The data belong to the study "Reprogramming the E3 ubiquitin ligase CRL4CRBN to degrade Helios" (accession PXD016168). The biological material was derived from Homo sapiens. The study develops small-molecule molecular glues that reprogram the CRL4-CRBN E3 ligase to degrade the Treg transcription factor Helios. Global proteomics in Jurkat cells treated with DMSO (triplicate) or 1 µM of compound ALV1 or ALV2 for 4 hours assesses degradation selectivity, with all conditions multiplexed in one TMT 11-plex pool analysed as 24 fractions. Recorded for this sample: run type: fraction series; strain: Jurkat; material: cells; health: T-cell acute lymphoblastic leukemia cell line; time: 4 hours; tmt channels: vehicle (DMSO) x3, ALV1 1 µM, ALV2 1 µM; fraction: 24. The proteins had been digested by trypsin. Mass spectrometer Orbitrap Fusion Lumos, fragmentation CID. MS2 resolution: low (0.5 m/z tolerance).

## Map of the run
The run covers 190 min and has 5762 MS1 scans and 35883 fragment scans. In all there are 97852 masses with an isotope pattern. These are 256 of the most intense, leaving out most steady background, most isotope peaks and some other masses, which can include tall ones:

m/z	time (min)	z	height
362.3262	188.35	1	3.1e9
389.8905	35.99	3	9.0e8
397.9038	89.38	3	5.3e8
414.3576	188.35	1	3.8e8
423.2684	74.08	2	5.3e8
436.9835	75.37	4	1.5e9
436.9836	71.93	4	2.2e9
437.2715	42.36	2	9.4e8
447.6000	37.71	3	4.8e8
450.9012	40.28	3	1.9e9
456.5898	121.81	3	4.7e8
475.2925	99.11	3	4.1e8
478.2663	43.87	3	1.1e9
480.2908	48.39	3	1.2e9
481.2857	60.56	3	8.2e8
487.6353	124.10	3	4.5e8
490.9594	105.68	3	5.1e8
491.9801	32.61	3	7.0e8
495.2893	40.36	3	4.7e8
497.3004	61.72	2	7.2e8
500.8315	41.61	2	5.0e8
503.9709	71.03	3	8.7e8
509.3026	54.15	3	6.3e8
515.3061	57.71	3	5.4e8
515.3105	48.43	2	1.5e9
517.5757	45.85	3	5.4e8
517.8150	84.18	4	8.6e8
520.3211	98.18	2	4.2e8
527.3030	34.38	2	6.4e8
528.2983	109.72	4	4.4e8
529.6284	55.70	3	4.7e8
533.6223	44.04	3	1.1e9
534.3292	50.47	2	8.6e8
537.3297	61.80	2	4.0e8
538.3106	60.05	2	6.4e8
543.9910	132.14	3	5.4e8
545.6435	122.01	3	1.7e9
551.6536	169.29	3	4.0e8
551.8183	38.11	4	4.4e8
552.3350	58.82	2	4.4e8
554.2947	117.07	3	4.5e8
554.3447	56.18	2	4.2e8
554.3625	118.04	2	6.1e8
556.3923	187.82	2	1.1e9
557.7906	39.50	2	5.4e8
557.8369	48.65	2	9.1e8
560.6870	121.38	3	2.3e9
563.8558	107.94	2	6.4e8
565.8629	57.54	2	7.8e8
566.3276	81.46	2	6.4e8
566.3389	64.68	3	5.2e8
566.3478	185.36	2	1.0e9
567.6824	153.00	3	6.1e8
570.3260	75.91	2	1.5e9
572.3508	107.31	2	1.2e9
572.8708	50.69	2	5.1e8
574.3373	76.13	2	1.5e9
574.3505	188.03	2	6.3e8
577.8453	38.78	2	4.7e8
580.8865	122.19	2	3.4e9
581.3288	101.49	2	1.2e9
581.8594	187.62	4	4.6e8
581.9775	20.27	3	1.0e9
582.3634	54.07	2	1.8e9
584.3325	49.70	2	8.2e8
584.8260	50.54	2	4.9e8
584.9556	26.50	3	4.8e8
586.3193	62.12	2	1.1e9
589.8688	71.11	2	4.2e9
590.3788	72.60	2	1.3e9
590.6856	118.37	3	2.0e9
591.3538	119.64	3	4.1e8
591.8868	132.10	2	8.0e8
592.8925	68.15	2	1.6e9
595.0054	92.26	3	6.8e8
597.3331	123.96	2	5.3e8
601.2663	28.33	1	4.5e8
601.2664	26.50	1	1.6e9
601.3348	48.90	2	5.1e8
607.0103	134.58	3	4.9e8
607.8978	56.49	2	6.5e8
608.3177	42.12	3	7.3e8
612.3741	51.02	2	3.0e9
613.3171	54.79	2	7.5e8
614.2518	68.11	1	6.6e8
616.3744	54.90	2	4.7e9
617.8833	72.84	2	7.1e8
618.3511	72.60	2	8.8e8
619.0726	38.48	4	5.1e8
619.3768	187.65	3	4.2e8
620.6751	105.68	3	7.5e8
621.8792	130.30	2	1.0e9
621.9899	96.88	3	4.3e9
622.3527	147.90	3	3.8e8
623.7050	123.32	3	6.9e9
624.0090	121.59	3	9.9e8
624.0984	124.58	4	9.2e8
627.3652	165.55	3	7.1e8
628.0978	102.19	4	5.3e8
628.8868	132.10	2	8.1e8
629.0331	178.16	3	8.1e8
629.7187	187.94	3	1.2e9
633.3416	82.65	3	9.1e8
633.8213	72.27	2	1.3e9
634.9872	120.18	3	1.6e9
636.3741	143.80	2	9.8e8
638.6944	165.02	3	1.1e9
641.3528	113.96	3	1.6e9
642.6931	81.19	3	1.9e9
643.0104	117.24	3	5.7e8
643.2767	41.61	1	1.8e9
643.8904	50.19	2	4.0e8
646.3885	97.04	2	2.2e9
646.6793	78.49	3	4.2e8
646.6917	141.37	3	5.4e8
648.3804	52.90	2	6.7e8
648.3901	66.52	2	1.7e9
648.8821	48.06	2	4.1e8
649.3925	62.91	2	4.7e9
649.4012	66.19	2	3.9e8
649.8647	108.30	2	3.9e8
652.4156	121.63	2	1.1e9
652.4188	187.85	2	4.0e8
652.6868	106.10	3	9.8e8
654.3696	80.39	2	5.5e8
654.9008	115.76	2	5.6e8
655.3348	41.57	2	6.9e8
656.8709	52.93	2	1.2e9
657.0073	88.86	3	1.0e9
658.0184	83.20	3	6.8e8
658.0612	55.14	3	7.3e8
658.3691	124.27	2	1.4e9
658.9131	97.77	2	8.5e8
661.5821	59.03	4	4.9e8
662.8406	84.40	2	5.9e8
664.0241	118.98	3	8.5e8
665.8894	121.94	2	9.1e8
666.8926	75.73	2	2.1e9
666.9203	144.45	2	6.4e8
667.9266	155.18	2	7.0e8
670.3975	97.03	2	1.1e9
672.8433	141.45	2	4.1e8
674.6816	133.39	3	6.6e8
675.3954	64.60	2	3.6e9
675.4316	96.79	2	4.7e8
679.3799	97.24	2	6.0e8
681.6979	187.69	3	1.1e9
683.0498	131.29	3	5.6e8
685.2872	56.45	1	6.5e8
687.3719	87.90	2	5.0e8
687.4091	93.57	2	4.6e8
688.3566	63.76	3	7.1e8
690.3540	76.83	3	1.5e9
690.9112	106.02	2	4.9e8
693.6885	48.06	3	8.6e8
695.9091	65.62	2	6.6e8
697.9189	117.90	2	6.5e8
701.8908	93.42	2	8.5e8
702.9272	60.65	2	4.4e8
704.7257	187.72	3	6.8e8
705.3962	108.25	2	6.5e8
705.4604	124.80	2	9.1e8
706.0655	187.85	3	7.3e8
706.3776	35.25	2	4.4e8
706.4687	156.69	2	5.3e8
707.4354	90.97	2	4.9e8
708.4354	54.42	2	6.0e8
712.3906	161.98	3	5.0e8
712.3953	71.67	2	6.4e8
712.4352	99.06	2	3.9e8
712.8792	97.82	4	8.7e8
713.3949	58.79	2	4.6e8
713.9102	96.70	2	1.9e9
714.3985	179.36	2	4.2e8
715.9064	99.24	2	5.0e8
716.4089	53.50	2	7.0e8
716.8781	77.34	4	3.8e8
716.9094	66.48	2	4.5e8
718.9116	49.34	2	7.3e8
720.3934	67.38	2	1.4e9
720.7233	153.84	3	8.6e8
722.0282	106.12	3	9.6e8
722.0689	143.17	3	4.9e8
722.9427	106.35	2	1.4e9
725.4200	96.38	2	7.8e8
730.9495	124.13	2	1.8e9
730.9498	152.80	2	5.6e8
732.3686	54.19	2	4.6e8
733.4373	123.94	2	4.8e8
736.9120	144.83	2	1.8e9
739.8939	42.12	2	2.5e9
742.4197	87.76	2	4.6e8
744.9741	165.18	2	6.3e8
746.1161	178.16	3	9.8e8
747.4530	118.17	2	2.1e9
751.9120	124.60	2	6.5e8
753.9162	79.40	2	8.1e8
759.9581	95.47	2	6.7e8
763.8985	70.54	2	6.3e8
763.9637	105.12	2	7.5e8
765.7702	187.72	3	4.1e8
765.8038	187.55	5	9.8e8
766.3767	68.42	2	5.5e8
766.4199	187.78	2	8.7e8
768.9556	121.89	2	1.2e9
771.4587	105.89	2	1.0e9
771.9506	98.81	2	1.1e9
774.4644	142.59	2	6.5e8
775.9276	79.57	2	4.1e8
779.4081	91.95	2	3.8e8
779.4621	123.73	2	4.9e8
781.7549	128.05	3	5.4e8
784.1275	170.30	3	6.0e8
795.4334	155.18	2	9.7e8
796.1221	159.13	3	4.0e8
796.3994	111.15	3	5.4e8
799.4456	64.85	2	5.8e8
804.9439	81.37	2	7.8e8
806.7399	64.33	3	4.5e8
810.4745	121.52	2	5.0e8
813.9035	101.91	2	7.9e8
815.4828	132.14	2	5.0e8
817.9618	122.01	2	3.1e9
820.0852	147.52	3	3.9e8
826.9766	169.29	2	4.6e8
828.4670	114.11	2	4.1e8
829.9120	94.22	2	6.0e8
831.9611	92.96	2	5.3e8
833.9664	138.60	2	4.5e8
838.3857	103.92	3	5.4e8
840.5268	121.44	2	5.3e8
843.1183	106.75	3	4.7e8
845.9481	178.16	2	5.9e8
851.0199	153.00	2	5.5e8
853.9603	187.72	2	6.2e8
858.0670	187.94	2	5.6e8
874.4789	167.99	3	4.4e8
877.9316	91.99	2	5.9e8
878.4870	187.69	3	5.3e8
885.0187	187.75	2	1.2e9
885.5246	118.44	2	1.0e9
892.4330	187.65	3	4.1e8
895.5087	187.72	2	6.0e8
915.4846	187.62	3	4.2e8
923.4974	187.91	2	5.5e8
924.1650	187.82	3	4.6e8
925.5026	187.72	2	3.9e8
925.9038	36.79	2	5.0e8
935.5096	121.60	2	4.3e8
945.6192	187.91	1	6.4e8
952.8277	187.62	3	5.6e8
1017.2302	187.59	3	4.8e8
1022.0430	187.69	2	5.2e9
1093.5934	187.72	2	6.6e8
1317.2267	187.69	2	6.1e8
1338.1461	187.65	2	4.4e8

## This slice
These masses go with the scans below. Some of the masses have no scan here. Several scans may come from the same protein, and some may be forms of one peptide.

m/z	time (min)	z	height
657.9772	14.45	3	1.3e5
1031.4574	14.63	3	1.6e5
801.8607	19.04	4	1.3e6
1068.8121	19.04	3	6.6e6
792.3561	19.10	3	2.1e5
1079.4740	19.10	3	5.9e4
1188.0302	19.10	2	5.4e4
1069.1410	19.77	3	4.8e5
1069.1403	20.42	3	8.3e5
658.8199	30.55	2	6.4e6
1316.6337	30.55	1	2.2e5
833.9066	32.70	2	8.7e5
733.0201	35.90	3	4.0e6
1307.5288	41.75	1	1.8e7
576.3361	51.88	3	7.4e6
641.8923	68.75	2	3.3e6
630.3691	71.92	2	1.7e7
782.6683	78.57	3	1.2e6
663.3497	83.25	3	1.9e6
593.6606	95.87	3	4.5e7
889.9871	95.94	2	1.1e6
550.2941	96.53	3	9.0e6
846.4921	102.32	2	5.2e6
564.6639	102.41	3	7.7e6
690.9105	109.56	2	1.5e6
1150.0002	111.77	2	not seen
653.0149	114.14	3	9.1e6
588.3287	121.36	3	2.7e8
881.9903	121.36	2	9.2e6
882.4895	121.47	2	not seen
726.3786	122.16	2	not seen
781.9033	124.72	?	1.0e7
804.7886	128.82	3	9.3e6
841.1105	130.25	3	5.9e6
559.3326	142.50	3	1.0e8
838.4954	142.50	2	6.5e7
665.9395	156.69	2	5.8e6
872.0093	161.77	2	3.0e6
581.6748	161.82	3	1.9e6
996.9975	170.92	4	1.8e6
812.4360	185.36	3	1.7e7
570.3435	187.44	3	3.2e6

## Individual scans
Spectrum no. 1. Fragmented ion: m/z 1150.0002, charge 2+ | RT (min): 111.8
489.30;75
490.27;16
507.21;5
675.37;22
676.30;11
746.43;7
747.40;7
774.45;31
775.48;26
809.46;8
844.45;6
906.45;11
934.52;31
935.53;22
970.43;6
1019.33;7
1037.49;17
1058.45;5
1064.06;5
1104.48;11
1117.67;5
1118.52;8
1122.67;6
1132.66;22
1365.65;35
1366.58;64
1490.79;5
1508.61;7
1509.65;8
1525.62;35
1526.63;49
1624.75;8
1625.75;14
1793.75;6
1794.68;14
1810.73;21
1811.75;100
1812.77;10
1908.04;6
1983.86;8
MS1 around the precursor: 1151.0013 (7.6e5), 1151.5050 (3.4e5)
Sequences that fit:
#1 (tmt)-SGDWVC(cam)PN(deam)PSC(cam)GNMNFAR	40%
#2 (tmt)-SGDWVC(cam)PNPSC(cam)GN(deam)MNFAR	25%
#3 (tmt)-SGDWVC(cam)PNPSC(cam)GNMN(deam)FAR	5%
Source protein: TATA-binding protein-associated factor 2N (TAF15, Q92804), if the peptide is right
Peak identities under the best match: 489.30 b3, 1365.65 y12, 1525.62 y13, 774.45 b5, 934.52 b6, 675.37 b4, 935.53 b6 13C, 1810.73 y15, 676.30 b4 13C, 906.45 a6, 809.46 y7, 1118.52 a8, 1624.75 y14, 1509.65 y13-NH3 13C, 746.43 a5, 1508.61 y13-NH3, 1793.75 y15-NH3, 1490.79 b11, 507.21 y4

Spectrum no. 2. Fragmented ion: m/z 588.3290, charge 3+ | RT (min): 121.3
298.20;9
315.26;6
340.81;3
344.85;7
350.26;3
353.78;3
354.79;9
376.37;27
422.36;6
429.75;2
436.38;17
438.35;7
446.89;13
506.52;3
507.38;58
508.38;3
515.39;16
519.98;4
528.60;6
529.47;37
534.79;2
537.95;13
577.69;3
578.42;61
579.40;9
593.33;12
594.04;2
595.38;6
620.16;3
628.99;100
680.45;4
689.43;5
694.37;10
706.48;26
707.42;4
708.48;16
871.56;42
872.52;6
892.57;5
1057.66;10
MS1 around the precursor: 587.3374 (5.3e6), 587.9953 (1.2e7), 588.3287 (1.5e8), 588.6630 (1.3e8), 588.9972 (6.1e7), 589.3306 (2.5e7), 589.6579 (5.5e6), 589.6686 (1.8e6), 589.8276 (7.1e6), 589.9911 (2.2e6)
Sequences that fit:
#1 (tmt)-LHDLYWQAMK(tmt)	99%
Source protein: Myb-binding protein 1A (MYBBP1A, Q9BQG0)
Peak identities: 628.99 b8++, 578.42 y3, 507.38 y2, 871.56 b5, 529.47 b6++, 376.37 y1, 706.48 y4, 436.38 b5++, 708.48 b4, 446.89 y5++, 593.33 b7++, 694.37 b9++, 1057.66 b6, 579.40 y3 13C, 354.79 b4++, 298.20 b3++, 595.38 b3, 528.60 y6++, 315.26 a1, 872.52 b5 13C, 892.57 y5, 689.43 y4-NH3, 680.45 a4, 707.42 y4 13C, 353.78 y4++, 508.38 y2 13C

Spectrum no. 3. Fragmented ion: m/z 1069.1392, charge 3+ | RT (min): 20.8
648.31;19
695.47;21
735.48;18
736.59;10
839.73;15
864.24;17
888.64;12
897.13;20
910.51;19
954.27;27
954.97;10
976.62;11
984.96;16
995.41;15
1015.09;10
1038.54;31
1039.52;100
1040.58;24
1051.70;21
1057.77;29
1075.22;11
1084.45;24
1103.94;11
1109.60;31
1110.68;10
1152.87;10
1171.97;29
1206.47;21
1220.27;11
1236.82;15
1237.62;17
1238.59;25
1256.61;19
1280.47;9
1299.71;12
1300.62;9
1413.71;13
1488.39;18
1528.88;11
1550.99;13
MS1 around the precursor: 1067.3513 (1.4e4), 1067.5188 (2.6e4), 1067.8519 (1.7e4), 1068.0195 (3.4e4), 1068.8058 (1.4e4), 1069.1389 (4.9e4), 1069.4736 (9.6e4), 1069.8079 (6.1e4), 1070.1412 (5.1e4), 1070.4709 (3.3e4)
Sequences that fit:
#1 (tmt)-QSSYSQQPYN(deam)NQGQQQNMESSGSQGGR	40%
#2 (tmt)-QSSYSQQ(deam)PYNNQGQQQNMESSGSQGGR	15%
#3 (tmt)-QSSYSQQPYNN(deam)QGQQQNMESSGSQGGR	10%
#4 (tmt)-QSSYSQQPYNNQGQQ(deam)QNMESSGSQGGR	5%
Source protein: TATA-binding protein-associated factor 2N (TAF15, Q92804), if the peptide is right
Peak identities under the best match: 1038.54 b7, 1109.60 y11, 1171.97 b18++, 954.27 y18++, 1084.45 y20++, 695.47 b4, 897.13 y17++, 910.51 b6, 648.31 y7, 735.48 y8, 864.24 y9, 1237.62 y12, 984.96 b15++, 839.73 y16++, 995.41 y10, 1413.71 b10, 1110.68 y11 13C, 736.59 y8 13C

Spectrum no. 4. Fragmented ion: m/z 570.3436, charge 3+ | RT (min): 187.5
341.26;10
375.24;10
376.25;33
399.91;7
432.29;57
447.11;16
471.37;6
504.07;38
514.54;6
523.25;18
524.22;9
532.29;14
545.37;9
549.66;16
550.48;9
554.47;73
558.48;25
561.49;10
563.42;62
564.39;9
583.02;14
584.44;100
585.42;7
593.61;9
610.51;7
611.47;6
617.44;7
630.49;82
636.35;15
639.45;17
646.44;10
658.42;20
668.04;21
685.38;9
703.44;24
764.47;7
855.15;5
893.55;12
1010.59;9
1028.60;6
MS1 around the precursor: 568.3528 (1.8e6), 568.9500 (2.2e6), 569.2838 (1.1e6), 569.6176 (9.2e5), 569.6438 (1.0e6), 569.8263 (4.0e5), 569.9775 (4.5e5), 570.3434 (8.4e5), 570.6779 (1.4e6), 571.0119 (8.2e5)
Sequences that fit:
#1 (tmt)-LGALPPDIGTLGSLR	99%
Source protein: Leucine-rich repeat and calponin homology domain-containing protein 4 (LRCH4, O75427)
Peak identities: 584.44 b4, 630.49 b11-H2O++, 554.47 y11-H2O++, 563.42 y11++, 432.29 y4, 504.07 b8++, 703.44 y7, 668.04 b12++, 639.45 b11++, 583.02 b10++, 532.29 b9++, 893.55 b7, 375.24 y3, 341.26 b5++, 646.44 y6, 545.37 y5, 685.38 y7-H2O, 1010.59 y10-H2O, 399.91 y8-H2O++, 585.42 b4 13C, 471.37 b3, 1028.60 y10

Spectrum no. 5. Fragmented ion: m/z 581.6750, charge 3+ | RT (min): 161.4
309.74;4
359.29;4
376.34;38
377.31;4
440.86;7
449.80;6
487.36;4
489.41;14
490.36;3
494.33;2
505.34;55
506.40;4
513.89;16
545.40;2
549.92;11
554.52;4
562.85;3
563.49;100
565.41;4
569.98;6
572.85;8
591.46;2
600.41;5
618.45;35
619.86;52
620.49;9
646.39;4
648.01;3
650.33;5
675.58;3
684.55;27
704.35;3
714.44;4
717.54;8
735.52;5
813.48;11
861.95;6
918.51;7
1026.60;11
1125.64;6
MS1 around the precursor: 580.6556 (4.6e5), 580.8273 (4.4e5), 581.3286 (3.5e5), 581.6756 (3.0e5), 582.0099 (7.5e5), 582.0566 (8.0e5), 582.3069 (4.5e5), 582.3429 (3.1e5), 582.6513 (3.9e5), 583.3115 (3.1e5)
Sequences that fit:
#1 (tmt)-FLTGSYQVLEK(tmt)	99%
Source protein: Arf-GAP with GTPase, ANK repeat and PH domain-containing protein 2 (AGAP2, Q99490)
Peak identities: 563.49 b8++ or a3, 505.34 y2, 619.86 b9++, 376.34 y1, 618.45 y3, 684.55 b10++, 513.89 b7++, 1026.60 b7, 717.54 y4, 440.86 b6-H2O++, 1125.64 b8, 449.80 b6++, 600.41 y3-H2O, 735.52 b5, 506.40 y2 13C, 377.31 b1, 554.52 b8-H2O++, 309.74 y3++, 487.36 y2-H2O, 591.46 b3

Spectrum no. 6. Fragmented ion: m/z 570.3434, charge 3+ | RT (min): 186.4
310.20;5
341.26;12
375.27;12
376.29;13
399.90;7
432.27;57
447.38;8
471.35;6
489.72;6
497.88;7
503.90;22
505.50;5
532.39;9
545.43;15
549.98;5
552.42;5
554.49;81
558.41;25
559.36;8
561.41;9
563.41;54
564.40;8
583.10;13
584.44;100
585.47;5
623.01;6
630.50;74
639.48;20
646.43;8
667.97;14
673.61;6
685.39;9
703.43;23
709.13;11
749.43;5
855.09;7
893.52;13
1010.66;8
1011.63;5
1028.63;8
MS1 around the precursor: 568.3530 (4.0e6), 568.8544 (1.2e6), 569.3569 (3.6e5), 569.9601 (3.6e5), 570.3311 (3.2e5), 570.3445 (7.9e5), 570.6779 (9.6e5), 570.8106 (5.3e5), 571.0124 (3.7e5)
The same precursor as scan 4. The peaks in common include that scan's b12++, y3, y4, y5, y6, y7, y10 and y11++.
Sequences that fit:
#1 (tmt)-LGALPPDIGTLGSLR	99%
Source protein: Leucine-rich repeat and calponin homology domain-containing protein 4 (LRCH4, O75427)
Peak identities: 584.44 b4, 554.49 y11-H2O++, 630.50 b11-H2O++, 432.27 y4, 563.41 y11++, 703.43 y7, 503.90 b8++, 639.48 b11++, 545.43 y5, 667.97 b12++, 583.10 b10++, 893.52 b7, 341.26 b5++, 375.27 y3, 685.39 y7-H2O, 532.39 b9++, 447.38 b7++, 646.43 y6, 1028.63 y10, 399.90 y8-H2O++, 471.35 b3, 585.47 b4 13C

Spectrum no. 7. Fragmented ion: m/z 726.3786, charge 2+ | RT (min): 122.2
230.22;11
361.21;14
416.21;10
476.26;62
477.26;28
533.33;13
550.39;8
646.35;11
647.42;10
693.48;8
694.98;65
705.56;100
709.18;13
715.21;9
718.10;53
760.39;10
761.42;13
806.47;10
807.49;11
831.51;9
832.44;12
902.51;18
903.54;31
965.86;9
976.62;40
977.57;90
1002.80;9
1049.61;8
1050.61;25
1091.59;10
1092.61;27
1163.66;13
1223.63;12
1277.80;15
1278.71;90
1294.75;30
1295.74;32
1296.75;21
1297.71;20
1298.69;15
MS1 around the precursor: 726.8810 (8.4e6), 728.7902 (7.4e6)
Sequences that fit:
#1 (tmt)-MDGINAAFLDR	99%
Source protein: Endonuclease/exonuclease/phosphatase family domain-containing protein 1 (EEPD1, Q7L9B9)
Peak identities: 476.26 b2, 976.62 y9, 902.51 b7, 1277.80 b10, 361.21 b1, 533.33 b3, 646.35 b4, 806.47 y7, 760.39 b5, 1091.59 y10, 831.51 b6, 1049.61 b8, 550.39 y4

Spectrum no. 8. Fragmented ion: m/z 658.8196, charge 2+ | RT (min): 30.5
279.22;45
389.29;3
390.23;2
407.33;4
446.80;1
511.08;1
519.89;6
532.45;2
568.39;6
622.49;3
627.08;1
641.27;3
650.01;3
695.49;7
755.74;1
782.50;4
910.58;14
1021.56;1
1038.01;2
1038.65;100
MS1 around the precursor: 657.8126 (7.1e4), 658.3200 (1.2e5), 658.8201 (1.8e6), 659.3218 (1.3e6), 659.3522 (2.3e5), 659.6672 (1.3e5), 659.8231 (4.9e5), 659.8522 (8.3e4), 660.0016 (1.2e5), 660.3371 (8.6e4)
Sequences that fit:
#1 (tmt)-QSSYSQQPY	99%
Source protein: TATA-binding protein-associated factor 2N (TAF15, Q92804)
Peak identities: 1038.65 b7, 279.22 y2, 910.58 b6, 695.49 b4, 407.33 y3, 782.50 b5, 622.49 y5, 650.01 parent-H2O++, 389.29 y3-H2O, 532.45 b3, 1021.56 b7-NH3

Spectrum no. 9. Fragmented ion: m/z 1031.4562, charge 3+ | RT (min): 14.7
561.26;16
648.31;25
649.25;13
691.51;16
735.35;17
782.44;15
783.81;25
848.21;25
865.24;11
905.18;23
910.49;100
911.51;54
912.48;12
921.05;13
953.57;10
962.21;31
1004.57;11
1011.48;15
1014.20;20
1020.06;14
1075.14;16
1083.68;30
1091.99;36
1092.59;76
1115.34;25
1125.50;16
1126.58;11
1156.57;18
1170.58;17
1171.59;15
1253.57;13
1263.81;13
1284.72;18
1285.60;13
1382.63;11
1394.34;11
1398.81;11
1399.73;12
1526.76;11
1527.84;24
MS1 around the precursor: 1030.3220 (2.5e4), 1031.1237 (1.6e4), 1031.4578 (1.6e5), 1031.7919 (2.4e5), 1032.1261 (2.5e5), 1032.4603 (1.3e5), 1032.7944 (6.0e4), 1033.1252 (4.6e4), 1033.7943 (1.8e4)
Sequences that fit:
#1 (tmt)-SSYSQQPYNNQGQQQNM(ox)ESSGSQGGR	99%
Source protein: TATA-binding protein-associated factor 2N (TAF15, Q92804)
Peak identities: 910.49 b6, 911.51 b6 13C, 1091.99 y20++, 962.21 y18++, 783.81 y15++, 1115.34 b17++, 648.31 y7, 905.18 y17++, 1284.72 b9, 1170.58 b8, 735.35 y8, 691.51 y13++, 1125.50 y11, 561.26 y6, 782.44 b5, 1171.59 b8 13C, 1011.48 y10, 1263.81 y23++, 649.25 y7 13C, 1253.57 y12, 1285.60 b9 13C, 1126.58 y11 13C, 1398.81 b10, 1526.76 b11

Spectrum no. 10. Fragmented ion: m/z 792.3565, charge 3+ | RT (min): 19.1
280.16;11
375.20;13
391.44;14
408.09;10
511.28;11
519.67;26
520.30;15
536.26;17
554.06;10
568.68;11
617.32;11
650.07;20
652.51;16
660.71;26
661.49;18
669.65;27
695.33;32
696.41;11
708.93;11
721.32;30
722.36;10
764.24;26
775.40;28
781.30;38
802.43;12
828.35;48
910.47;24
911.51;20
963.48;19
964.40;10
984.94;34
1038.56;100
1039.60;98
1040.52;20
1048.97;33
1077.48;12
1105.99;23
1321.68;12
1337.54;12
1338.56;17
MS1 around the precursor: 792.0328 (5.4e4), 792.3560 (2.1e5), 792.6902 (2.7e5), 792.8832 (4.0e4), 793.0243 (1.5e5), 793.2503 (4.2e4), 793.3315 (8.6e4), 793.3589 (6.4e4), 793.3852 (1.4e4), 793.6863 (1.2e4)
Relative to scan 8, this peptide measures about 1058.42 Da heavier. Recurring here: that scan's b4, b6 and b7. Moved by the same mass: scan 8's y2 to 1337.54 (y11 here).
Sequences that fit:
#1 (tmt)-QSSYSQQPYNNQGQQQNM(ox)	99%
Source protein: TATA-binding protein-associated factor 2N (TAF15, Q92804)
Peak identities: 1038.56 b7, 828.35 b12++, 984.94 b15++, 1048.97 b16++, 695.33 b4, 721.32 y6, 910.47 b6, 1105.99 b17++, 650.07 b9++, 963.48 y8, 536.26 y4, 1077.48 y9, 1337.54 y11, 280.16 y2, 696.41 b4 13C, 722.36 y6 13C, 964.40 y8 13C, 408.09 y3

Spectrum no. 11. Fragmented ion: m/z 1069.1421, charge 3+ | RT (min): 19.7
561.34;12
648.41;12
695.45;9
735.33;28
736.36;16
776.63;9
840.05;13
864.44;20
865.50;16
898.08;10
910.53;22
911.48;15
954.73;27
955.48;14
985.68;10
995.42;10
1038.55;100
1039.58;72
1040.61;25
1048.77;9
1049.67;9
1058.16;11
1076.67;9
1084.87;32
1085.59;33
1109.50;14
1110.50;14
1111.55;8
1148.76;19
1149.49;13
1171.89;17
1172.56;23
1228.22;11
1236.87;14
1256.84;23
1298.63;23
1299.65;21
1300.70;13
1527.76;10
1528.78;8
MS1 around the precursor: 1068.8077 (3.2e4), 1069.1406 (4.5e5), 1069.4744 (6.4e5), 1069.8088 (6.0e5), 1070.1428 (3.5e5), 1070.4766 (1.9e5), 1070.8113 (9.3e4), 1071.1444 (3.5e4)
Sequences that fit:
#1 (tmt)-QSSYSQQPYNN(deam)QGQQQNMESSGSQGGR	35%
#2 (tmt)-QSSYSQQPYN(deam)NQGQQQNMESSGSQGGR	15%
#3 (tmt)-QSSYSQ(deam)QPYNNQGQQQNMESSGSQGGR	5%
#4 (tmt)-QSSYSQQPYNNQGQQQ(deam)NMESSGSQGGR	5%
Source protein: TATA-binding protein-associated factor 2N (TAF15, Q92804), if the peptide is right
Peak identities under the best match: 1038.55 b7, 1039.58 b7 13C, 1084.87 y20++, 735.33 y8, 954.73 y18++, 1298.63 b9, 910.53 b6, 1299.65 b9 13C, 864.44 y9, 1148.76 y21++, 1171.89 b18++, 736.36 y8 13C, 911.48 b6 13C, 1109.50 y11, 840.05 y16++, 648.41 y7, 561.34 y6, 1527.76 b11, 995.42 y10, 695.45 b4, 1528.78 b11 13C

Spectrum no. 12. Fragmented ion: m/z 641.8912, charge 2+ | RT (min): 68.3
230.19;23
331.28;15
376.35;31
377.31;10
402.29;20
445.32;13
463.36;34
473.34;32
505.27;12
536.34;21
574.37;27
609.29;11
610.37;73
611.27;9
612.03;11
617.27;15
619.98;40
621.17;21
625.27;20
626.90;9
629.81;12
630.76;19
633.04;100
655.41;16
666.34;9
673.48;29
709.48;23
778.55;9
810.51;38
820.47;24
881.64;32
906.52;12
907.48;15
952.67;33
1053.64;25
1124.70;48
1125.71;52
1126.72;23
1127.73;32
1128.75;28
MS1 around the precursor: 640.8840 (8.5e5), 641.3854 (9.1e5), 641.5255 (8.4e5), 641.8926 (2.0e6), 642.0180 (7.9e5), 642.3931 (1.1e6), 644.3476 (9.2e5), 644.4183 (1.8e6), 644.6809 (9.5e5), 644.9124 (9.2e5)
Sequences that fit:
#1 (tmt)-TAATVFSK(tmt)	99%
Source protein: Hyccin (HYCC1, Q9BYI3)
Peak identities: 633.04 parent-H2O++, 610.37 y3, 810.51 y5, 463.36 y2, 952.67 y7, 473.34 b3, 881.64 y6, 376.35 y1, 673.48 b5, 574.37 b4, 820.47 b6, 709.48 y4, 402.29 b2, 655.41 b5-H2O, 907.48 b7, 331.28 b1, 445.32 a3 or y2-H2O, 377.31 y1 13C, 611.27 y3 13C

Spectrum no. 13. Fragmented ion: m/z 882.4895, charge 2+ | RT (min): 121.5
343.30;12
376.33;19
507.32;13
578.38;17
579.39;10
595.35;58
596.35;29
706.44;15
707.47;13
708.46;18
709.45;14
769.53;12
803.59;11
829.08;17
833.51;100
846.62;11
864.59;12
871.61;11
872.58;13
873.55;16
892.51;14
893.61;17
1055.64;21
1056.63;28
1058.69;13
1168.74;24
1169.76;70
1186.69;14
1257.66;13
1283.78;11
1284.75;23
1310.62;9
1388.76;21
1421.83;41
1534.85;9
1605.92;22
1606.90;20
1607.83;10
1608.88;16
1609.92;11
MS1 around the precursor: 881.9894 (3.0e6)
Sequences that fit:
#1 (tmt)-LHDLYWQAMK(tmt) with an M+1 precursor	80%
#2 (tmt)-LHDLYWQ(deam)AMK(tmt)	20%
Source protein: Myb-binding protein 1A (MYBBP1A, Q9BQG0)
Peak identities under the best match: 595.35 b3, 596.35 b3 13C, 1168.74 y7, 1055.64 y6, 376.33 y1, 708.46 b4, 578.38 y3, 706.44 y4, 892.51 y5, 507.32 y2, 343.30 b1, 871.61 b5, 1283.78 y8

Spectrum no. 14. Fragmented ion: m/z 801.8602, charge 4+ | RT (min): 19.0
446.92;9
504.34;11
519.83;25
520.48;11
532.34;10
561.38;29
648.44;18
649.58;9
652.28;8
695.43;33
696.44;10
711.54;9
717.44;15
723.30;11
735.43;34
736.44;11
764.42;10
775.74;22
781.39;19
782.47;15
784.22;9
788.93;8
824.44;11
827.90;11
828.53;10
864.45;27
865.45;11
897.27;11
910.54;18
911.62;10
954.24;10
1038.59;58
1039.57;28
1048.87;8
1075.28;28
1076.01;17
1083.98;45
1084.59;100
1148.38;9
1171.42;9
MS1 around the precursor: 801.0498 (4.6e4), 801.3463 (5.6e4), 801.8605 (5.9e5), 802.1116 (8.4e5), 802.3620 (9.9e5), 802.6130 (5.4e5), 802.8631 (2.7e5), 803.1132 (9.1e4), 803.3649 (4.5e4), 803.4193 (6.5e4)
Against scan 8, this peptide measures about 1887.79 Da heavier. The peaks in common include scan 8's b3, b4, b6 and b7.
Sequences that fit:
#1 (tmt)-QSSYSQQPYNNQGQQQNMESSGSQGGR	99%
Source protein: TATA-binding protein-associated factor 2N (TAF15, Q92804)
Peak identities: 1038.59 b7, 1083.98 y20++, 735.43 y8, 695.43 b4, 561.38 y6, 1039.57 b7 13C, 864.45 y9, 910.54 b6, 648.44 y7, 717.44 y8-H2O, 865.45 y9 13C, 504.34 y5, 897.27 y17++, 736.44 y8 13C, 911.62 b6 13C, 532.34 b3, 764.42 b5-H2O, 696.44 b4 13C, 954.24 y18++, 1171.42 b18++, 649.58 y7 13C, 1148.38 y21++, 1048.87 b16++

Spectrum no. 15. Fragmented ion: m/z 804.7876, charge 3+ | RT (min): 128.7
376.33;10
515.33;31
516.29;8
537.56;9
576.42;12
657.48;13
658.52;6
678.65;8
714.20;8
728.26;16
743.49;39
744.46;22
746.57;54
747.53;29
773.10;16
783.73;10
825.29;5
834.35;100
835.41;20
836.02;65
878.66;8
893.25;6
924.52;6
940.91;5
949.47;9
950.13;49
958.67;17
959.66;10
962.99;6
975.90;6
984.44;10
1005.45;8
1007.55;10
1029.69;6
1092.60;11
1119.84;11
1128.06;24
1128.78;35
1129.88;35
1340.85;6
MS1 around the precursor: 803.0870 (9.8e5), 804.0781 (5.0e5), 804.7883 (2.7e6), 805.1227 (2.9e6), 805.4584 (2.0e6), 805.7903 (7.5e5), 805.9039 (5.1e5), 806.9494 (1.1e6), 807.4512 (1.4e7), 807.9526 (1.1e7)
Sequences that fit:
#1 (tmt)-GLDIDSSRPNVAPDGLSLK(tmt)	99%
Source protein: Centrosome and spindle pole-associated protein 1 (CSPP1, Q1MSJ5)
Peak identities: 834.35 b14++, 746.57 y5, 743.49 b5, 1128.78 y9, 515.33 b3, 747.53 y5 13C, 744.46 b5 13C, 958.67 y7, 728.26 b12++, 576.42 y3, 959.66 y7 13C, 376.33 y1, 537.56 b8++, 949.47 y16++, 516.29 b3 13C, 893.25 y15++, 962.99 b17++, 1029.69 y8

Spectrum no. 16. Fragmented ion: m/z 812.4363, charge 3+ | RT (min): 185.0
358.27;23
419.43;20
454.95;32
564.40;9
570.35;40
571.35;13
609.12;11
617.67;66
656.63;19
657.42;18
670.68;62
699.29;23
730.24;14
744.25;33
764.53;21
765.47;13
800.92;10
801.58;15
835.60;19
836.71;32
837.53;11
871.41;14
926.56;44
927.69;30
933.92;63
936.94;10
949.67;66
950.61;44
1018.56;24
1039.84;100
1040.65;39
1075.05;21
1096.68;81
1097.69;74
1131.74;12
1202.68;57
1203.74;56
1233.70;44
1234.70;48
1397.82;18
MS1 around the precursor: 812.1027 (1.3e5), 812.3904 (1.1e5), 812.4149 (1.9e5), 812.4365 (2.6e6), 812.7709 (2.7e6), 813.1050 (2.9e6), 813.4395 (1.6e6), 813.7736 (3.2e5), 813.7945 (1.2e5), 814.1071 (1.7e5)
Sequences that fit:
#1 (tmt)-QPDSPTALYHFNASLYLLR	99%
Source protein: Myb-binding protein 1A (MYBBP1A, Q9BQG0)
Peak identities: 1039.84 y18++, 1096.68 y9, 949.67 y8, 617.67 y10++, 933.92 y16++, 670.68 b10++, 1202.68 b9, 926.56 b7, 1233.70 y10, 950.61 y8 13C, 570.35 b3, 744.25 b11++, 836.71 b13++, 927.69 b7 13C, 358.27 b1, 699.29 y11++, 764.53 y6, 1075.05 b17++, 835.60 y7, 871.41 b14-H2O++ or b14-NH3++, 571.35 b3 13C, 765.47 y6 13C, 936.94 b15++, 800.92 b12++, 564.40 y4

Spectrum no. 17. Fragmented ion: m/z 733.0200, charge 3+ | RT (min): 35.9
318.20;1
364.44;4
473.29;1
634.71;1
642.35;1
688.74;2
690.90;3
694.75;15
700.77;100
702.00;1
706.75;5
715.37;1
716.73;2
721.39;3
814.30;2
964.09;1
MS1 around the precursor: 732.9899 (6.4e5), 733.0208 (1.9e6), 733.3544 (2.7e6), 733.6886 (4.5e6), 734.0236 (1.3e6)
Sequences that fit:
#1 (tmt)-SSS(ph)QSGSGPSSPDSVLRPR	20%
#2 (tmt)-SS(ph)SQSGSGPSSPDSVLRPR	15%
#3 (tmt)-S(ph)SSQSGSGPSSPDSVLRPR	10%
#4 (tmt)-SSSQS(ph)GSGPSSPDSVLRPR	5%
Source protein: Leucine-rich repeat and calponin homology domain-containing protein 4 (LRCH4, O75427), if the peptide is right
Peak identities under the best match: 700.77 parent-H3PO4+++, 706.75 y14++, 364.44 y6++, 814.30 y16++, 473.29 b3-H3PO4

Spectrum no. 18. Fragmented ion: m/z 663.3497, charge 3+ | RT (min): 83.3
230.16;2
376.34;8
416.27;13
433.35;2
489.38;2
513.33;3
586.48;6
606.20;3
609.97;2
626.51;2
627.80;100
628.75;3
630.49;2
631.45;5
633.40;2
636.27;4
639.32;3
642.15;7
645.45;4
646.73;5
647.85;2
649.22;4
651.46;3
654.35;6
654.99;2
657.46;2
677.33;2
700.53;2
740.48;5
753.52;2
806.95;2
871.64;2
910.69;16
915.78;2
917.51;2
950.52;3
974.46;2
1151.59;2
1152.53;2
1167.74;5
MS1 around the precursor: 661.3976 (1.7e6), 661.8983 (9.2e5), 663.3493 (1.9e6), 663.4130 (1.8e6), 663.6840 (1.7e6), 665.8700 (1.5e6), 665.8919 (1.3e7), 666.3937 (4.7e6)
Sequences that fit:
#1 (tmt)-EM(diox)NPALGIDC(cam)LHK(tmt)	40%
Source protein: T-complex protein 1 subunit epsilon (CCT5, P48643), if the peptide is right
Peak identities: 376.34 y1, 636.27 b3, 513.33 y2, 657.46 parent-H2O+++, 974.46 b7, 917.51 b6

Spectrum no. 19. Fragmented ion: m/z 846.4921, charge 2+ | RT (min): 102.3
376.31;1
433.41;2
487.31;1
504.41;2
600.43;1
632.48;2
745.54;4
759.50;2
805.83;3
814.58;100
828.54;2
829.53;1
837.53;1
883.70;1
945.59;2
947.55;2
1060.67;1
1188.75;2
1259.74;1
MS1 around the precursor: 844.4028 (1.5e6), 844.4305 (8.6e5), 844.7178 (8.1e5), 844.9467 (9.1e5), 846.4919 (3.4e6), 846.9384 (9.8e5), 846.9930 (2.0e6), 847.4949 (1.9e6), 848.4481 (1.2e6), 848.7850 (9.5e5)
Sequences that fit:
#1 (tmt)-EQLM(ox)TVLQAGK(tmt)	90%
Source protein: Myb-binding protein 1A (MYBBP1A, Q9BQG0)
Peak identities: 745.54 y5, 947.55 b6, 504.41 y3, 632.48 y4, 433.41 y2, 1259.74 b9, 600.43 b3, 1060.67 b7, 376.31 y1

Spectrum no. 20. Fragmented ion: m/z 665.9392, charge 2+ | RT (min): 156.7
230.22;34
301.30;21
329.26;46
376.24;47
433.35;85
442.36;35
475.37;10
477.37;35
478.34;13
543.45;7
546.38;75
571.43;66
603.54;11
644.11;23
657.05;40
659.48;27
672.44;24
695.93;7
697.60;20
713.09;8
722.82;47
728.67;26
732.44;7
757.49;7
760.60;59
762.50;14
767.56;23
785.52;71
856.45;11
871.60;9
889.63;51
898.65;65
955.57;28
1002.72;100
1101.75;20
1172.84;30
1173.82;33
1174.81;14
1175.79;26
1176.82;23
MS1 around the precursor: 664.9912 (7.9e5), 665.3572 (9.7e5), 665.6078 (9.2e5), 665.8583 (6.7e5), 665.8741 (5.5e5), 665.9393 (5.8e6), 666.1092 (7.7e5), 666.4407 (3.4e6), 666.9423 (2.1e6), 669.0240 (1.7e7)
Sequences that fit:
#1 (tmt)-VIETLIGK(tmt)	99%
Source protein: T-complex protein 1 subunit epsilon (CCT5, P48643)
Peak identities: 1002.72 y7, 433.35 y2, 546.38 y3, 785.52 b5, 571.43 b3, 898.65 b6, 760.60 y5, 889.63 y6, 376.24 y1, 329.26 b1, 657.05 parent-H2O++, 442.36 b2, 955.57 b7, 659.48 y4, 672.44 b4, 767.56 b5-H2O, 301.30 a1, 871.60 y6-H2O, 757.49 a5, 543.45 a3

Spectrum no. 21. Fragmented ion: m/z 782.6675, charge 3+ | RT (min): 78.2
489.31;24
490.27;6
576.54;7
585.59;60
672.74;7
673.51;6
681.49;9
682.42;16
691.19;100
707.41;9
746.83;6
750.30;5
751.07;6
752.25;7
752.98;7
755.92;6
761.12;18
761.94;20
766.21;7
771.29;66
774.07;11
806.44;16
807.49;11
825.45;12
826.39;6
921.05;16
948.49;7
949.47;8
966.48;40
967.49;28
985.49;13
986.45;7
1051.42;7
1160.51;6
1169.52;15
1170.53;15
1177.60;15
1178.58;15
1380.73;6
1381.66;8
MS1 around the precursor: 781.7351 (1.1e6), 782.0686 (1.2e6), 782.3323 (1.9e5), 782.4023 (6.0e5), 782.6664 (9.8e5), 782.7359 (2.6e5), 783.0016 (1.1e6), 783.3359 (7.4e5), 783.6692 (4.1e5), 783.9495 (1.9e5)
Sequences that fit:
#1 (tmt)-SGDW(diox)VC(cam)PNPSC(cam)GNM(ox)NFAR	40%
Source protein: TATA-binding protein-associated factor 2N (TAF15, Q92804), if the peptide is right
Peak identities: 691.19 y12++, 771.29 y13++, 585.59 y10++, 966.48 b6, 489.31 b3, 806.44 b5, 1177.60 b8, 1169.52 y10, 985.49 y8, 825.45 y7, 681.49 b10++, 707.41 b4, 949.47 b6-NH3, 986.45 y8 13C, 948.49 b6-H2O, 576.54 y10-H2O++, 1160.51 b8-NH3, 1380.73 y12, 826.39 y7 13C, 750.30 y6-H2O

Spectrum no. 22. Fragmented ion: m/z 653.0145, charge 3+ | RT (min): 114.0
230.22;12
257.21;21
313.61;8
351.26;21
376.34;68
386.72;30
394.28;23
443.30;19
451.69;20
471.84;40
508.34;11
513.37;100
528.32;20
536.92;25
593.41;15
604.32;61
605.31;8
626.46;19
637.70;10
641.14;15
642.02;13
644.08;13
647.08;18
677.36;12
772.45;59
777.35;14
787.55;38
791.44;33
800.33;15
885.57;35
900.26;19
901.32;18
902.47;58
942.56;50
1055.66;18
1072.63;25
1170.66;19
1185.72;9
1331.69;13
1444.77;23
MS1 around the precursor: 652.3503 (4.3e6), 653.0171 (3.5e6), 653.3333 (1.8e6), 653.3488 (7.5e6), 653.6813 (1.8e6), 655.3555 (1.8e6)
Sequences that fit: no peptide assigned

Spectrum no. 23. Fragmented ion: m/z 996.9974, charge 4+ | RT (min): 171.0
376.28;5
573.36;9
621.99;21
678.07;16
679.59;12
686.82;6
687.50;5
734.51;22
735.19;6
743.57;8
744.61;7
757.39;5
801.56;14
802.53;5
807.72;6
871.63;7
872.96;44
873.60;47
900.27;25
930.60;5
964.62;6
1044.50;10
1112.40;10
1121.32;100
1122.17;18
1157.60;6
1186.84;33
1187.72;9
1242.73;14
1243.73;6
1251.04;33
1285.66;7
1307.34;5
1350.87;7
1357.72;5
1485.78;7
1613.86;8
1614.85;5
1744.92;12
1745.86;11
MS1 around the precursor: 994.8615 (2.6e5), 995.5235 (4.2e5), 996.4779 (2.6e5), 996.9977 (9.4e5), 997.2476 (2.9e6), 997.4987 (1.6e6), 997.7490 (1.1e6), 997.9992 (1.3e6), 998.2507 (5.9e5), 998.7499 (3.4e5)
Sequences that fit:
#1 (tmt)-EVDPSTGELQSLQMPESEGPSSLDPSQEGPTGLK(tmt)	99%
Source protein: Sequestosome-1 (SQSTM1, Q13501)
Peak identities: 1121.32 y20++, 872.96 b14++, 1186.84 y21++, 1251.04 y22++, 900.27 y16++, 621.99 y10++, 801.56 y6, 1242.73 y10, 679.59 y11++, 1744.92 b14, 1745.86 b14 13C, 1044.50 b8, 1112.40 y20-H2O++ or y20-NH3++, 573.36 b3, 743.57 b12++, 1613.86 b13, 1285.66 b10, 1485.78 b12, 1350.87 y24++, 871.63 y15++, 1243.73 y10 13C, 964.62 y17++, 1157.60 b9, 930.60 y7, 1307.34 y23++, 757.39 b5, 1357.72 y11, 376.28 y1, 802.53 y6 13C

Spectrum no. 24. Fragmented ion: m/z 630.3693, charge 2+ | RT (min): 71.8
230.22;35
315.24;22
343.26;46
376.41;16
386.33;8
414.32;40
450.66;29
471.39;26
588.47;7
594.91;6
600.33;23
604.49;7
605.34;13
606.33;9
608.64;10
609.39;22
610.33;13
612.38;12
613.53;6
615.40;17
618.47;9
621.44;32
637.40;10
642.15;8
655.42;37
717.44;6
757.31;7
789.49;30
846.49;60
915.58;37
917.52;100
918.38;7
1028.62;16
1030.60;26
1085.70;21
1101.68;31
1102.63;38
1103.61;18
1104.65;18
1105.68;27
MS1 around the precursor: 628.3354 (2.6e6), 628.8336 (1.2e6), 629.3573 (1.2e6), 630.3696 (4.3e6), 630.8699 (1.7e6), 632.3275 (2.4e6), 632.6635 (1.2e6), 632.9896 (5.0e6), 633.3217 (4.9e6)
Sequences that fit:
#1 (tmt)-LAGPSPYLGR	99%
Source protein: Endonuclease/exonuclease/phosphatase family domain-containing protein 1 (EEPD1, Q7L9B9)
Peak identities: 917.52 y9, 846.49 y8, 343.26 b1, 414.32 b2, 655.42 b5, 915.58 b7, 621.44 parent-H2O++, 789.49 y7, 471.39 b3, 315.24 a1, 1085.70 b9, 1028.62 b8, 605.34 y5, 637.40 b5-H2O, 386.33 a2, 918.38 y9 13C, 588.47 y5-NH3

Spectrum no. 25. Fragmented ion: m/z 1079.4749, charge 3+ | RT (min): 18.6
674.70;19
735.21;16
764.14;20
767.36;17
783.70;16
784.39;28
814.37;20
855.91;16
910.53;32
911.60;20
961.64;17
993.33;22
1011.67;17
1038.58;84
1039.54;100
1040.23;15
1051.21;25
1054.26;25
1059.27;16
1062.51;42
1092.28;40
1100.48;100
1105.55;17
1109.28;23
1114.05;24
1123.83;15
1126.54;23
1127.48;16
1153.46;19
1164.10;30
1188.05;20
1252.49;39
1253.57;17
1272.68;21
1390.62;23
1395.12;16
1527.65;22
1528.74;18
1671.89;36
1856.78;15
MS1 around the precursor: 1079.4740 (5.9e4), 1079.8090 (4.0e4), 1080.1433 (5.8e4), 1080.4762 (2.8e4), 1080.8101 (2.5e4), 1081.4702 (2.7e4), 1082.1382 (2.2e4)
Sequences that fit:
#1 (tmt)-QSSYSQQPYNNQGQQQNM(diox)ESSGSQGGR	30%
Source protein: TATA-binding protein-associated factor 2N (TAF15, Q92804), if the peptide is right
Peak identities: 1039.54 b16-H2O++, 1038.58 b7, 1252.49 y12-NH3, 910.53 b6, 1164.10 y21++, 911.60 b6 13C, 1105.55 b17++, 1253.57 y12-NH3 13C, 855.91 y16++, 735.21 y8

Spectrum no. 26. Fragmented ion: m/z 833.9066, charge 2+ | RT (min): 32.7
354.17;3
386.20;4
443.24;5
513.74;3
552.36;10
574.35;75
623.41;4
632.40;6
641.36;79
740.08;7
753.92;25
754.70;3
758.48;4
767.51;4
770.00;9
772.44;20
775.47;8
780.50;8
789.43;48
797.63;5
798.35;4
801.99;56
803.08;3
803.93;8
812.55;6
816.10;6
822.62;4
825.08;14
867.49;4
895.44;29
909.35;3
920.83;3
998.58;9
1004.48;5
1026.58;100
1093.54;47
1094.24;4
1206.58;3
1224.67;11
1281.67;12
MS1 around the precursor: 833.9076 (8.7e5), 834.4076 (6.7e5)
Sequences that fit:
#1 (tmt)-AGTDPSHMPTGPQAA	99%
Source protein: Myb-binding protein 1A (MYBBP1A, Q9BQG0)
Peak identities: 1026.58 b8, 641.36 y7, 574.35 b4, 789.43 b14++, 1093.54 y11, 895.44 b7, 753.92 b13++, 772.44 y8, 825.08 parent-H2O++, 1281.67 b11, 1224.67 b10, 998.58 a8, 443.24 y5, 758.48 b6, 867.49 a7, 623.41 y7-H2O, 386.20 y4, 1206.58 b10-H2O, 909.35 y9, 513.74 b8++

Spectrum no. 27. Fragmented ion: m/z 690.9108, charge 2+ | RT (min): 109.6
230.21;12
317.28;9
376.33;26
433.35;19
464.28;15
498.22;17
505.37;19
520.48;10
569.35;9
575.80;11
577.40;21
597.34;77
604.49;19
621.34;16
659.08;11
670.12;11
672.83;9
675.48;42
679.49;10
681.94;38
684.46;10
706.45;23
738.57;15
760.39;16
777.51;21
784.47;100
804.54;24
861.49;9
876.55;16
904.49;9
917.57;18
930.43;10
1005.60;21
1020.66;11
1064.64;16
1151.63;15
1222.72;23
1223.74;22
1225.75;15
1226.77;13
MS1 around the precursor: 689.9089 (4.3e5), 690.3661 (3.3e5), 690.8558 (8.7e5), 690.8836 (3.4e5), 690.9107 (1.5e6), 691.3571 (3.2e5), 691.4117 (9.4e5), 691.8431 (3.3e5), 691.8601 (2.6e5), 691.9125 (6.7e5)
Sequences that fit:
#1 (tmt)-SFIEAVEK(tmt)	99%
Source protein: Beta-galactosidase-1-like protein 3 (GLB1L3, Q8NCI6)
Peak identities: 675.48 y4, 681.94 parent-H2O++, 376.33 y1, 804.54 y5, 706.45 b4, 577.40 b3, 1005.60 b7, 777.51 b5, 604.49 y3, 505.37 y2, 917.57 y6, 876.55 b6, 1064.64 y7, 464.28 b2, 317.28 b1

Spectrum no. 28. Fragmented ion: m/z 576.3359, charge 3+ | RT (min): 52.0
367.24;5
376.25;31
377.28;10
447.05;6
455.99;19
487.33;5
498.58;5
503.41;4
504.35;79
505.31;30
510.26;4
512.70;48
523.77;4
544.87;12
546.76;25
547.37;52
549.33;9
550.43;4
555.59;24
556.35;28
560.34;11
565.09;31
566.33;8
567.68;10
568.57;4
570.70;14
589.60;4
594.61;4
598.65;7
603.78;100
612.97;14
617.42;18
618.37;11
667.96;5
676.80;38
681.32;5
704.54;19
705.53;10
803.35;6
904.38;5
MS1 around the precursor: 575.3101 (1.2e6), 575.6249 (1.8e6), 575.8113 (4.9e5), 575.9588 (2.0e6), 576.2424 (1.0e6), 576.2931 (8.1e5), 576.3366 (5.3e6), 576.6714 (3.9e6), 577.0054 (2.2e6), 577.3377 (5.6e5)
Sequences that fit:
#1 (tmt)-HPTPTM(ox)LSIQK(tmt)	99%
Source protein: Transcription elongation regulator 1 (TCERG1, O14776)
Peak identities: 504.35 y2, 547.37 b3-H2O, 512.70 b7++, 676.80 b10++, 376.25 y1, 505.31 y2 13C, 546.76 b8-H2O++, 704.54 y4, 455.99 b6++, 617.42 y3, 570.70 parent-H2O+++, 705.53 y4 13C, 377.28 y1 13C, 487.33 y2-NH3, 367.24 b1, 503.41 b7-H2O++

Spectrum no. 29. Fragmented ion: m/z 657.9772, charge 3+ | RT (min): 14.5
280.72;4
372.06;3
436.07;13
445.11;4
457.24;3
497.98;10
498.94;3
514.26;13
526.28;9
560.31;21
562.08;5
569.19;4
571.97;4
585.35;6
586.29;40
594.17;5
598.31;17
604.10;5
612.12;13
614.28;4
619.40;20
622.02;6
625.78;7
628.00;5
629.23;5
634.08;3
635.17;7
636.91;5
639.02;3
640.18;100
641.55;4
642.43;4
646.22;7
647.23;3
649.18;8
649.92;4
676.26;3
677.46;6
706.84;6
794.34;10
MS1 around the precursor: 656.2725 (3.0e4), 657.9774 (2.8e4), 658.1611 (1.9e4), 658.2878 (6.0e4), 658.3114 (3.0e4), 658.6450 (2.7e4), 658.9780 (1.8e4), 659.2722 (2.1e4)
Sequences that fit:
#1 (tmt)-SSSQPSSC(cam)C(cam)SDPSK(tmt)	55%
Source protein: Sequestosome-1 (SQSTM1, Q13501), if the peptide is right
Peak identities: 640.18 b10-H2O++, 560.31 y3, 619.40 b4, 677.46 y10++, 585.35 y8++

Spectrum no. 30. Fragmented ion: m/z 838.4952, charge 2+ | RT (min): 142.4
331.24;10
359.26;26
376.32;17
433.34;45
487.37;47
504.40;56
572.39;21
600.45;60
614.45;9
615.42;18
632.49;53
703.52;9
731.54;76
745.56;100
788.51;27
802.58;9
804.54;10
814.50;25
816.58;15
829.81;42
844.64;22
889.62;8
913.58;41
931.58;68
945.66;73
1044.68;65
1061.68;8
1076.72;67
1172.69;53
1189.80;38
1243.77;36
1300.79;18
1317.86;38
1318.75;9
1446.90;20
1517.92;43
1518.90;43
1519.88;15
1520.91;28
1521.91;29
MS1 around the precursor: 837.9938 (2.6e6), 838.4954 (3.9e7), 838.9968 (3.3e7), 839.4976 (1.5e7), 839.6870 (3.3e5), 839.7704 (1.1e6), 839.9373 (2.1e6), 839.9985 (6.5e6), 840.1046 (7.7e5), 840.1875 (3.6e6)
Against scan 19, this peptide measures about 15.99 Da lighter. Recurring here: scan 19's b3, y1, y2, y3, y4 and y5. Moved by the same mass: that scan's b6 to 931.58, b7 to 1044.68, b9 to 1243.77.
Sequences that fit:
#1 (tmt)-EQLMTVLQAGK(tmt)	99%
Source protein: Myb-binding protein 1A (MYBBP1A, Q9BQG0)
Peak identities: 745.56 y5, 731.54 b4, 945.66 y7, 931.58 b6, 1076.72 y8, 1044.68 b7, 600.45 b3, 504.40 y3, 1172.69 b8, 632.49 y4, 487.37 b2, 433.34 y2, 829.81 parent-H2O++, 913.58 b6-H2O, 1189.80 y9, 1317.86 y10, 1243.77 b9, 359.26 b1, 814.50 b5-H2O, 844.64 y6, 572.39 a3, 1300.79 b10, 615.42 y4-NH3, 376.32 y1, 331.24 a1, 804.54 a5, 1318.75 y10 13C, 614.45 y4-H2O, 703.52 a4

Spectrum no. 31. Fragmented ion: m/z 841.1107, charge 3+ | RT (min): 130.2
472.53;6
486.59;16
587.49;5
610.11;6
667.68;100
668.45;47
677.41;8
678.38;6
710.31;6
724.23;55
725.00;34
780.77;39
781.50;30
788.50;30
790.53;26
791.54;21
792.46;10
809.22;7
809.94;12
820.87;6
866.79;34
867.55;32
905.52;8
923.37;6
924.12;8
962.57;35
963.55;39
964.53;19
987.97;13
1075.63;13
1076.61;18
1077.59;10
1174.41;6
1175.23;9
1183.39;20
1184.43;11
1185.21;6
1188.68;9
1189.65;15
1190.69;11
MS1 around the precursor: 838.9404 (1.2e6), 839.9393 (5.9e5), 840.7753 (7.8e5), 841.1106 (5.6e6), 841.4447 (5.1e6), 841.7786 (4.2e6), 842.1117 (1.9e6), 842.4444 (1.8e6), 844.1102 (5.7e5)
Sequences that fit:
#1 (tmt)-K(tmt)SPAESC(cam)DLLGDIQTC(cam)IR	99%
Source protein: Myb-binding protein 1A (MYBBP1A, Q9BQG0)
Peak identities: 667.68 b8++, 724.23 b9++, 780.77 b10++, 962.57 y8, 866.79 b12++, 790.53 y6, 486.59 b5++, 1075.63 y9, 1188.68 y10, 677.41 y5, 905.52 y7, 809.22 b11++, 923.37 b13++, 610.11 b7++, 1174.41 b17++, 587.49 b1

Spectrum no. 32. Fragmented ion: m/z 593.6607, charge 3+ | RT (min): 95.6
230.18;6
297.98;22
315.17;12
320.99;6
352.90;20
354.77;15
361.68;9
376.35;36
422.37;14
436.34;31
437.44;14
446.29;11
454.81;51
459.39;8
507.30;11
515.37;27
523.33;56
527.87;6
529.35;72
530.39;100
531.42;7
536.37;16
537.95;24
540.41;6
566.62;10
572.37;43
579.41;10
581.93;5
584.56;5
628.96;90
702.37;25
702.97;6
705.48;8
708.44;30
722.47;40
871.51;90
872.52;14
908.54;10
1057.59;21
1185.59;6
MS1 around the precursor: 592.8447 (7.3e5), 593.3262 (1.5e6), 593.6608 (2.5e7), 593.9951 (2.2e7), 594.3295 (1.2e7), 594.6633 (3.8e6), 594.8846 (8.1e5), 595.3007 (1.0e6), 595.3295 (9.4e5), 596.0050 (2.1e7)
Against scan 2, the neutral mass is about 16.00 Da heavier. The peaks in common include that scan's b4, b4++, b5, b5++, b6, b6++, b8++ and y1. Moved by the same mass, divided by the ion's charge: scan 2's b9++ to 702.37, y2 to 523.33, y4 to 722.47, y4++ to 361.68, y5 to 908.54.
Sequences that fit:
#1 (tmt)-LHDLYWQAM(ox)K(tmt)	99%
Source protein: Myb-binding protein 1A (MYBBP1A, Q9BQG0)
Peak identities: 871.51 b5, 628.96 b8++, 529.35 b6++, 523.33 y2, 454.81 y5++, 722.47 y4, 376.35 y1, 436.34 b5++, 708.44 b4, 702.37 b9++, 297.98 y3++ or b3++, 1057.59 b6, 536.37 y6++, 354.77 b4++, 872.52 b5 13C, 908.54 y5, 361.68 y4++, 705.48 y4-NH3, 1185.59 b7

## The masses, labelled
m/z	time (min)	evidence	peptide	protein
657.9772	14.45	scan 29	(tmt)-SSSQPSSC(cam)C(cam)SDPSK(tmt) (uncertain)	SQSTM1, if the peptide is right
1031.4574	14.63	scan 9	(tmt)-SSYSQQPYNNQGQQQNM(ox)ESSGSQGGR	TAF15
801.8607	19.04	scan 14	(tmt)-QSSYSQQPYNNQGQQQNMESSGSQGGR	TAF15
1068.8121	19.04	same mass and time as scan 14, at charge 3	(tmt)-QSSYSQQPYNNQGQQQNMESSGSQGGR	TAF15
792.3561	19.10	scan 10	(tmt)-QSSYSQQPYNNQGQQQNM(ox)	TAF15
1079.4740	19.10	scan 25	(tmt)-QSSYSQQPYNNQGQQQNM(diox)ESSGSQGGR (only a guess)	TAF15, if the peptide is right
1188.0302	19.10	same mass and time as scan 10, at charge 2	(tmt)-QSSYSQQPYNNQGQQQNM(ox)	TAF15
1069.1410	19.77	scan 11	(tmt)-QSSYSQQPYNN(deam)QGQQQNMESSGSQGGR (only a guess)	TAF15, if the peptide is right
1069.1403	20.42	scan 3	(tmt)-QSSYSQQPYN(deam)NQGQQQNMESSGSQGGR (only a guess)	TAF15, if the peptide is right
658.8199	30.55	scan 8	(tmt)-QSSYSQQPY	TAF15
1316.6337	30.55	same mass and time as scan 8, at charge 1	(tmt)-QSSYSQQPY	TAF15
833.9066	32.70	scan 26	(tmt)-AGTDPSHMPTGPQAA	MYBBP1A
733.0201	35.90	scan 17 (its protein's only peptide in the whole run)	(tmt)-SSS(ph)QSGSGPSSPDSVLRPR (only a guess)	LRCH4, if the peptide is right (rests on one peptide)
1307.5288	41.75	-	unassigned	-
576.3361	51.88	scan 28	(tmt)-HPTPTM(ox)LSIQK(tmt)	TCERG1
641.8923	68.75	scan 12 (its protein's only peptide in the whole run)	(tmt)-TAATVFSK(tmt)	HYCC1 (rests on one peptide)
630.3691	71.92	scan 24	(tmt)-LAGPSPYLGR	EEPD1
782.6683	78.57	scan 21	(tmt)-SGDW(diox)VC(cam)PNPSC(cam)GNM(ox)NFAR (only a guess)	TAF15, if the peptide is right
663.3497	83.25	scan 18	(tmt)-EM(diox)NPALGIDC(cam)LHK(tmt) (only a guess)	CCT5, if the peptide is right
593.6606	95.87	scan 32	(tmt)-LHDLYWQAM(ox)K(tmt)	MYBBP1A
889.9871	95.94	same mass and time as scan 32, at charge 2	(tmt)-LHDLYWQAM(ox)K(tmt)	MYBBP1A
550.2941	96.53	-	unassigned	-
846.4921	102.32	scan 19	(tmt)-EQLM(ox)TVLQAGK(tmt)	MYBBP1A
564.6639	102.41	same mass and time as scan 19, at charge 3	(tmt)-EQLM(ox)TVLQAGK(tmt)	MYBBP1A
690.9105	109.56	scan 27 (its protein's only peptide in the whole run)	(tmt)-SFIEAVEK(tmt)	GLB1L3 (rests on one peptide)
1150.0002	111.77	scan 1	(tmt)-SGDWVC(cam)PN(deam)PSC(cam)GNMNFAR (only a guess)	TAF15, if the peptide is right
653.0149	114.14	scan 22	unassigned	-
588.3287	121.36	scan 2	(tmt)-LHDLYWQAMK(tmt)	MYBBP1A
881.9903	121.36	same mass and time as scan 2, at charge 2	(tmt)-LHDLYWQAMK(tmt)	MYBBP1A
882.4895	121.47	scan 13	(tmt)-LHDLYWQAMK(tmt) with an M+1 precursor (uncertain)	MYBBP1A
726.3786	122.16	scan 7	(tmt)-MDGINAAFLDR	EEPD1
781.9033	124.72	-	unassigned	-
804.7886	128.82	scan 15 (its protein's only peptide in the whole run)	(tmt)-GLDIDSSRPNVAPDGLSLK(tmt)	CSPP1 (rests on one peptide)
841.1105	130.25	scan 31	(tmt)-K(tmt)SPAESC(cam)DLLGDIQTC(cam)IR	MYBBP1A
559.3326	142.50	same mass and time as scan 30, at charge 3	(tmt)-EQLMTVLQAGK(tmt)	MYBBP1A
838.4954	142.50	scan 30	(tmt)-EQLMTVLQAGK(tmt)	MYBBP1A
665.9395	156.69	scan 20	(tmt)-VIETLIGK(tmt)	CCT5
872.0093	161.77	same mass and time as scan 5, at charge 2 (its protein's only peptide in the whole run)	(tmt)-FLTGSYQVLEK(tmt)	AGAP2 (rests on one peptide)
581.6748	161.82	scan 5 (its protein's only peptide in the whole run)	(tmt)-FLTGSYQVLEK(tmt)	AGAP2 (rests on one peptide)
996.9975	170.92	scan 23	(tmt)-EVDPSTGELQSLQMPESEGPSSLDPSQEGPTGLK(tmt)	SQSTM1
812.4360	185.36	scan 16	(tmt)-QPDSPTALYHFNASLYLLR	MYBBP1A
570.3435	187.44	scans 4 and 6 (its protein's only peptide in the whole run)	(tmt)-LGALPPDIGTLGSLR	LRCH4 (rests on one peptide)

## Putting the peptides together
- Scans 2, 13, 16, 19, 26, 30, 31 and 32: 5 peptides of Myb-binding protein 1A (MYBBP1A, Q9BQG0). These scans cover residues 608-625, 758-768, 914-932, 952-966 and 1131-1140 of its 1328 residues.
- Scans 7 and 24: 2 peptides of Endonuclease/exonuclease/phosphatase family domain-containing protein 1 (EEPD1, Q7L9B9). These scans cover residues 180-190 and 381-390 of its 569 residues.
- Scans 8, 9, 10 and 14: 4 peptides of TATA-binding protein-associated factor 2N (TAF15, Q92804). These scans cover residues 75-101 of its 592 residues. Scans 1, 3, 11, 21 and 25 may belong here too.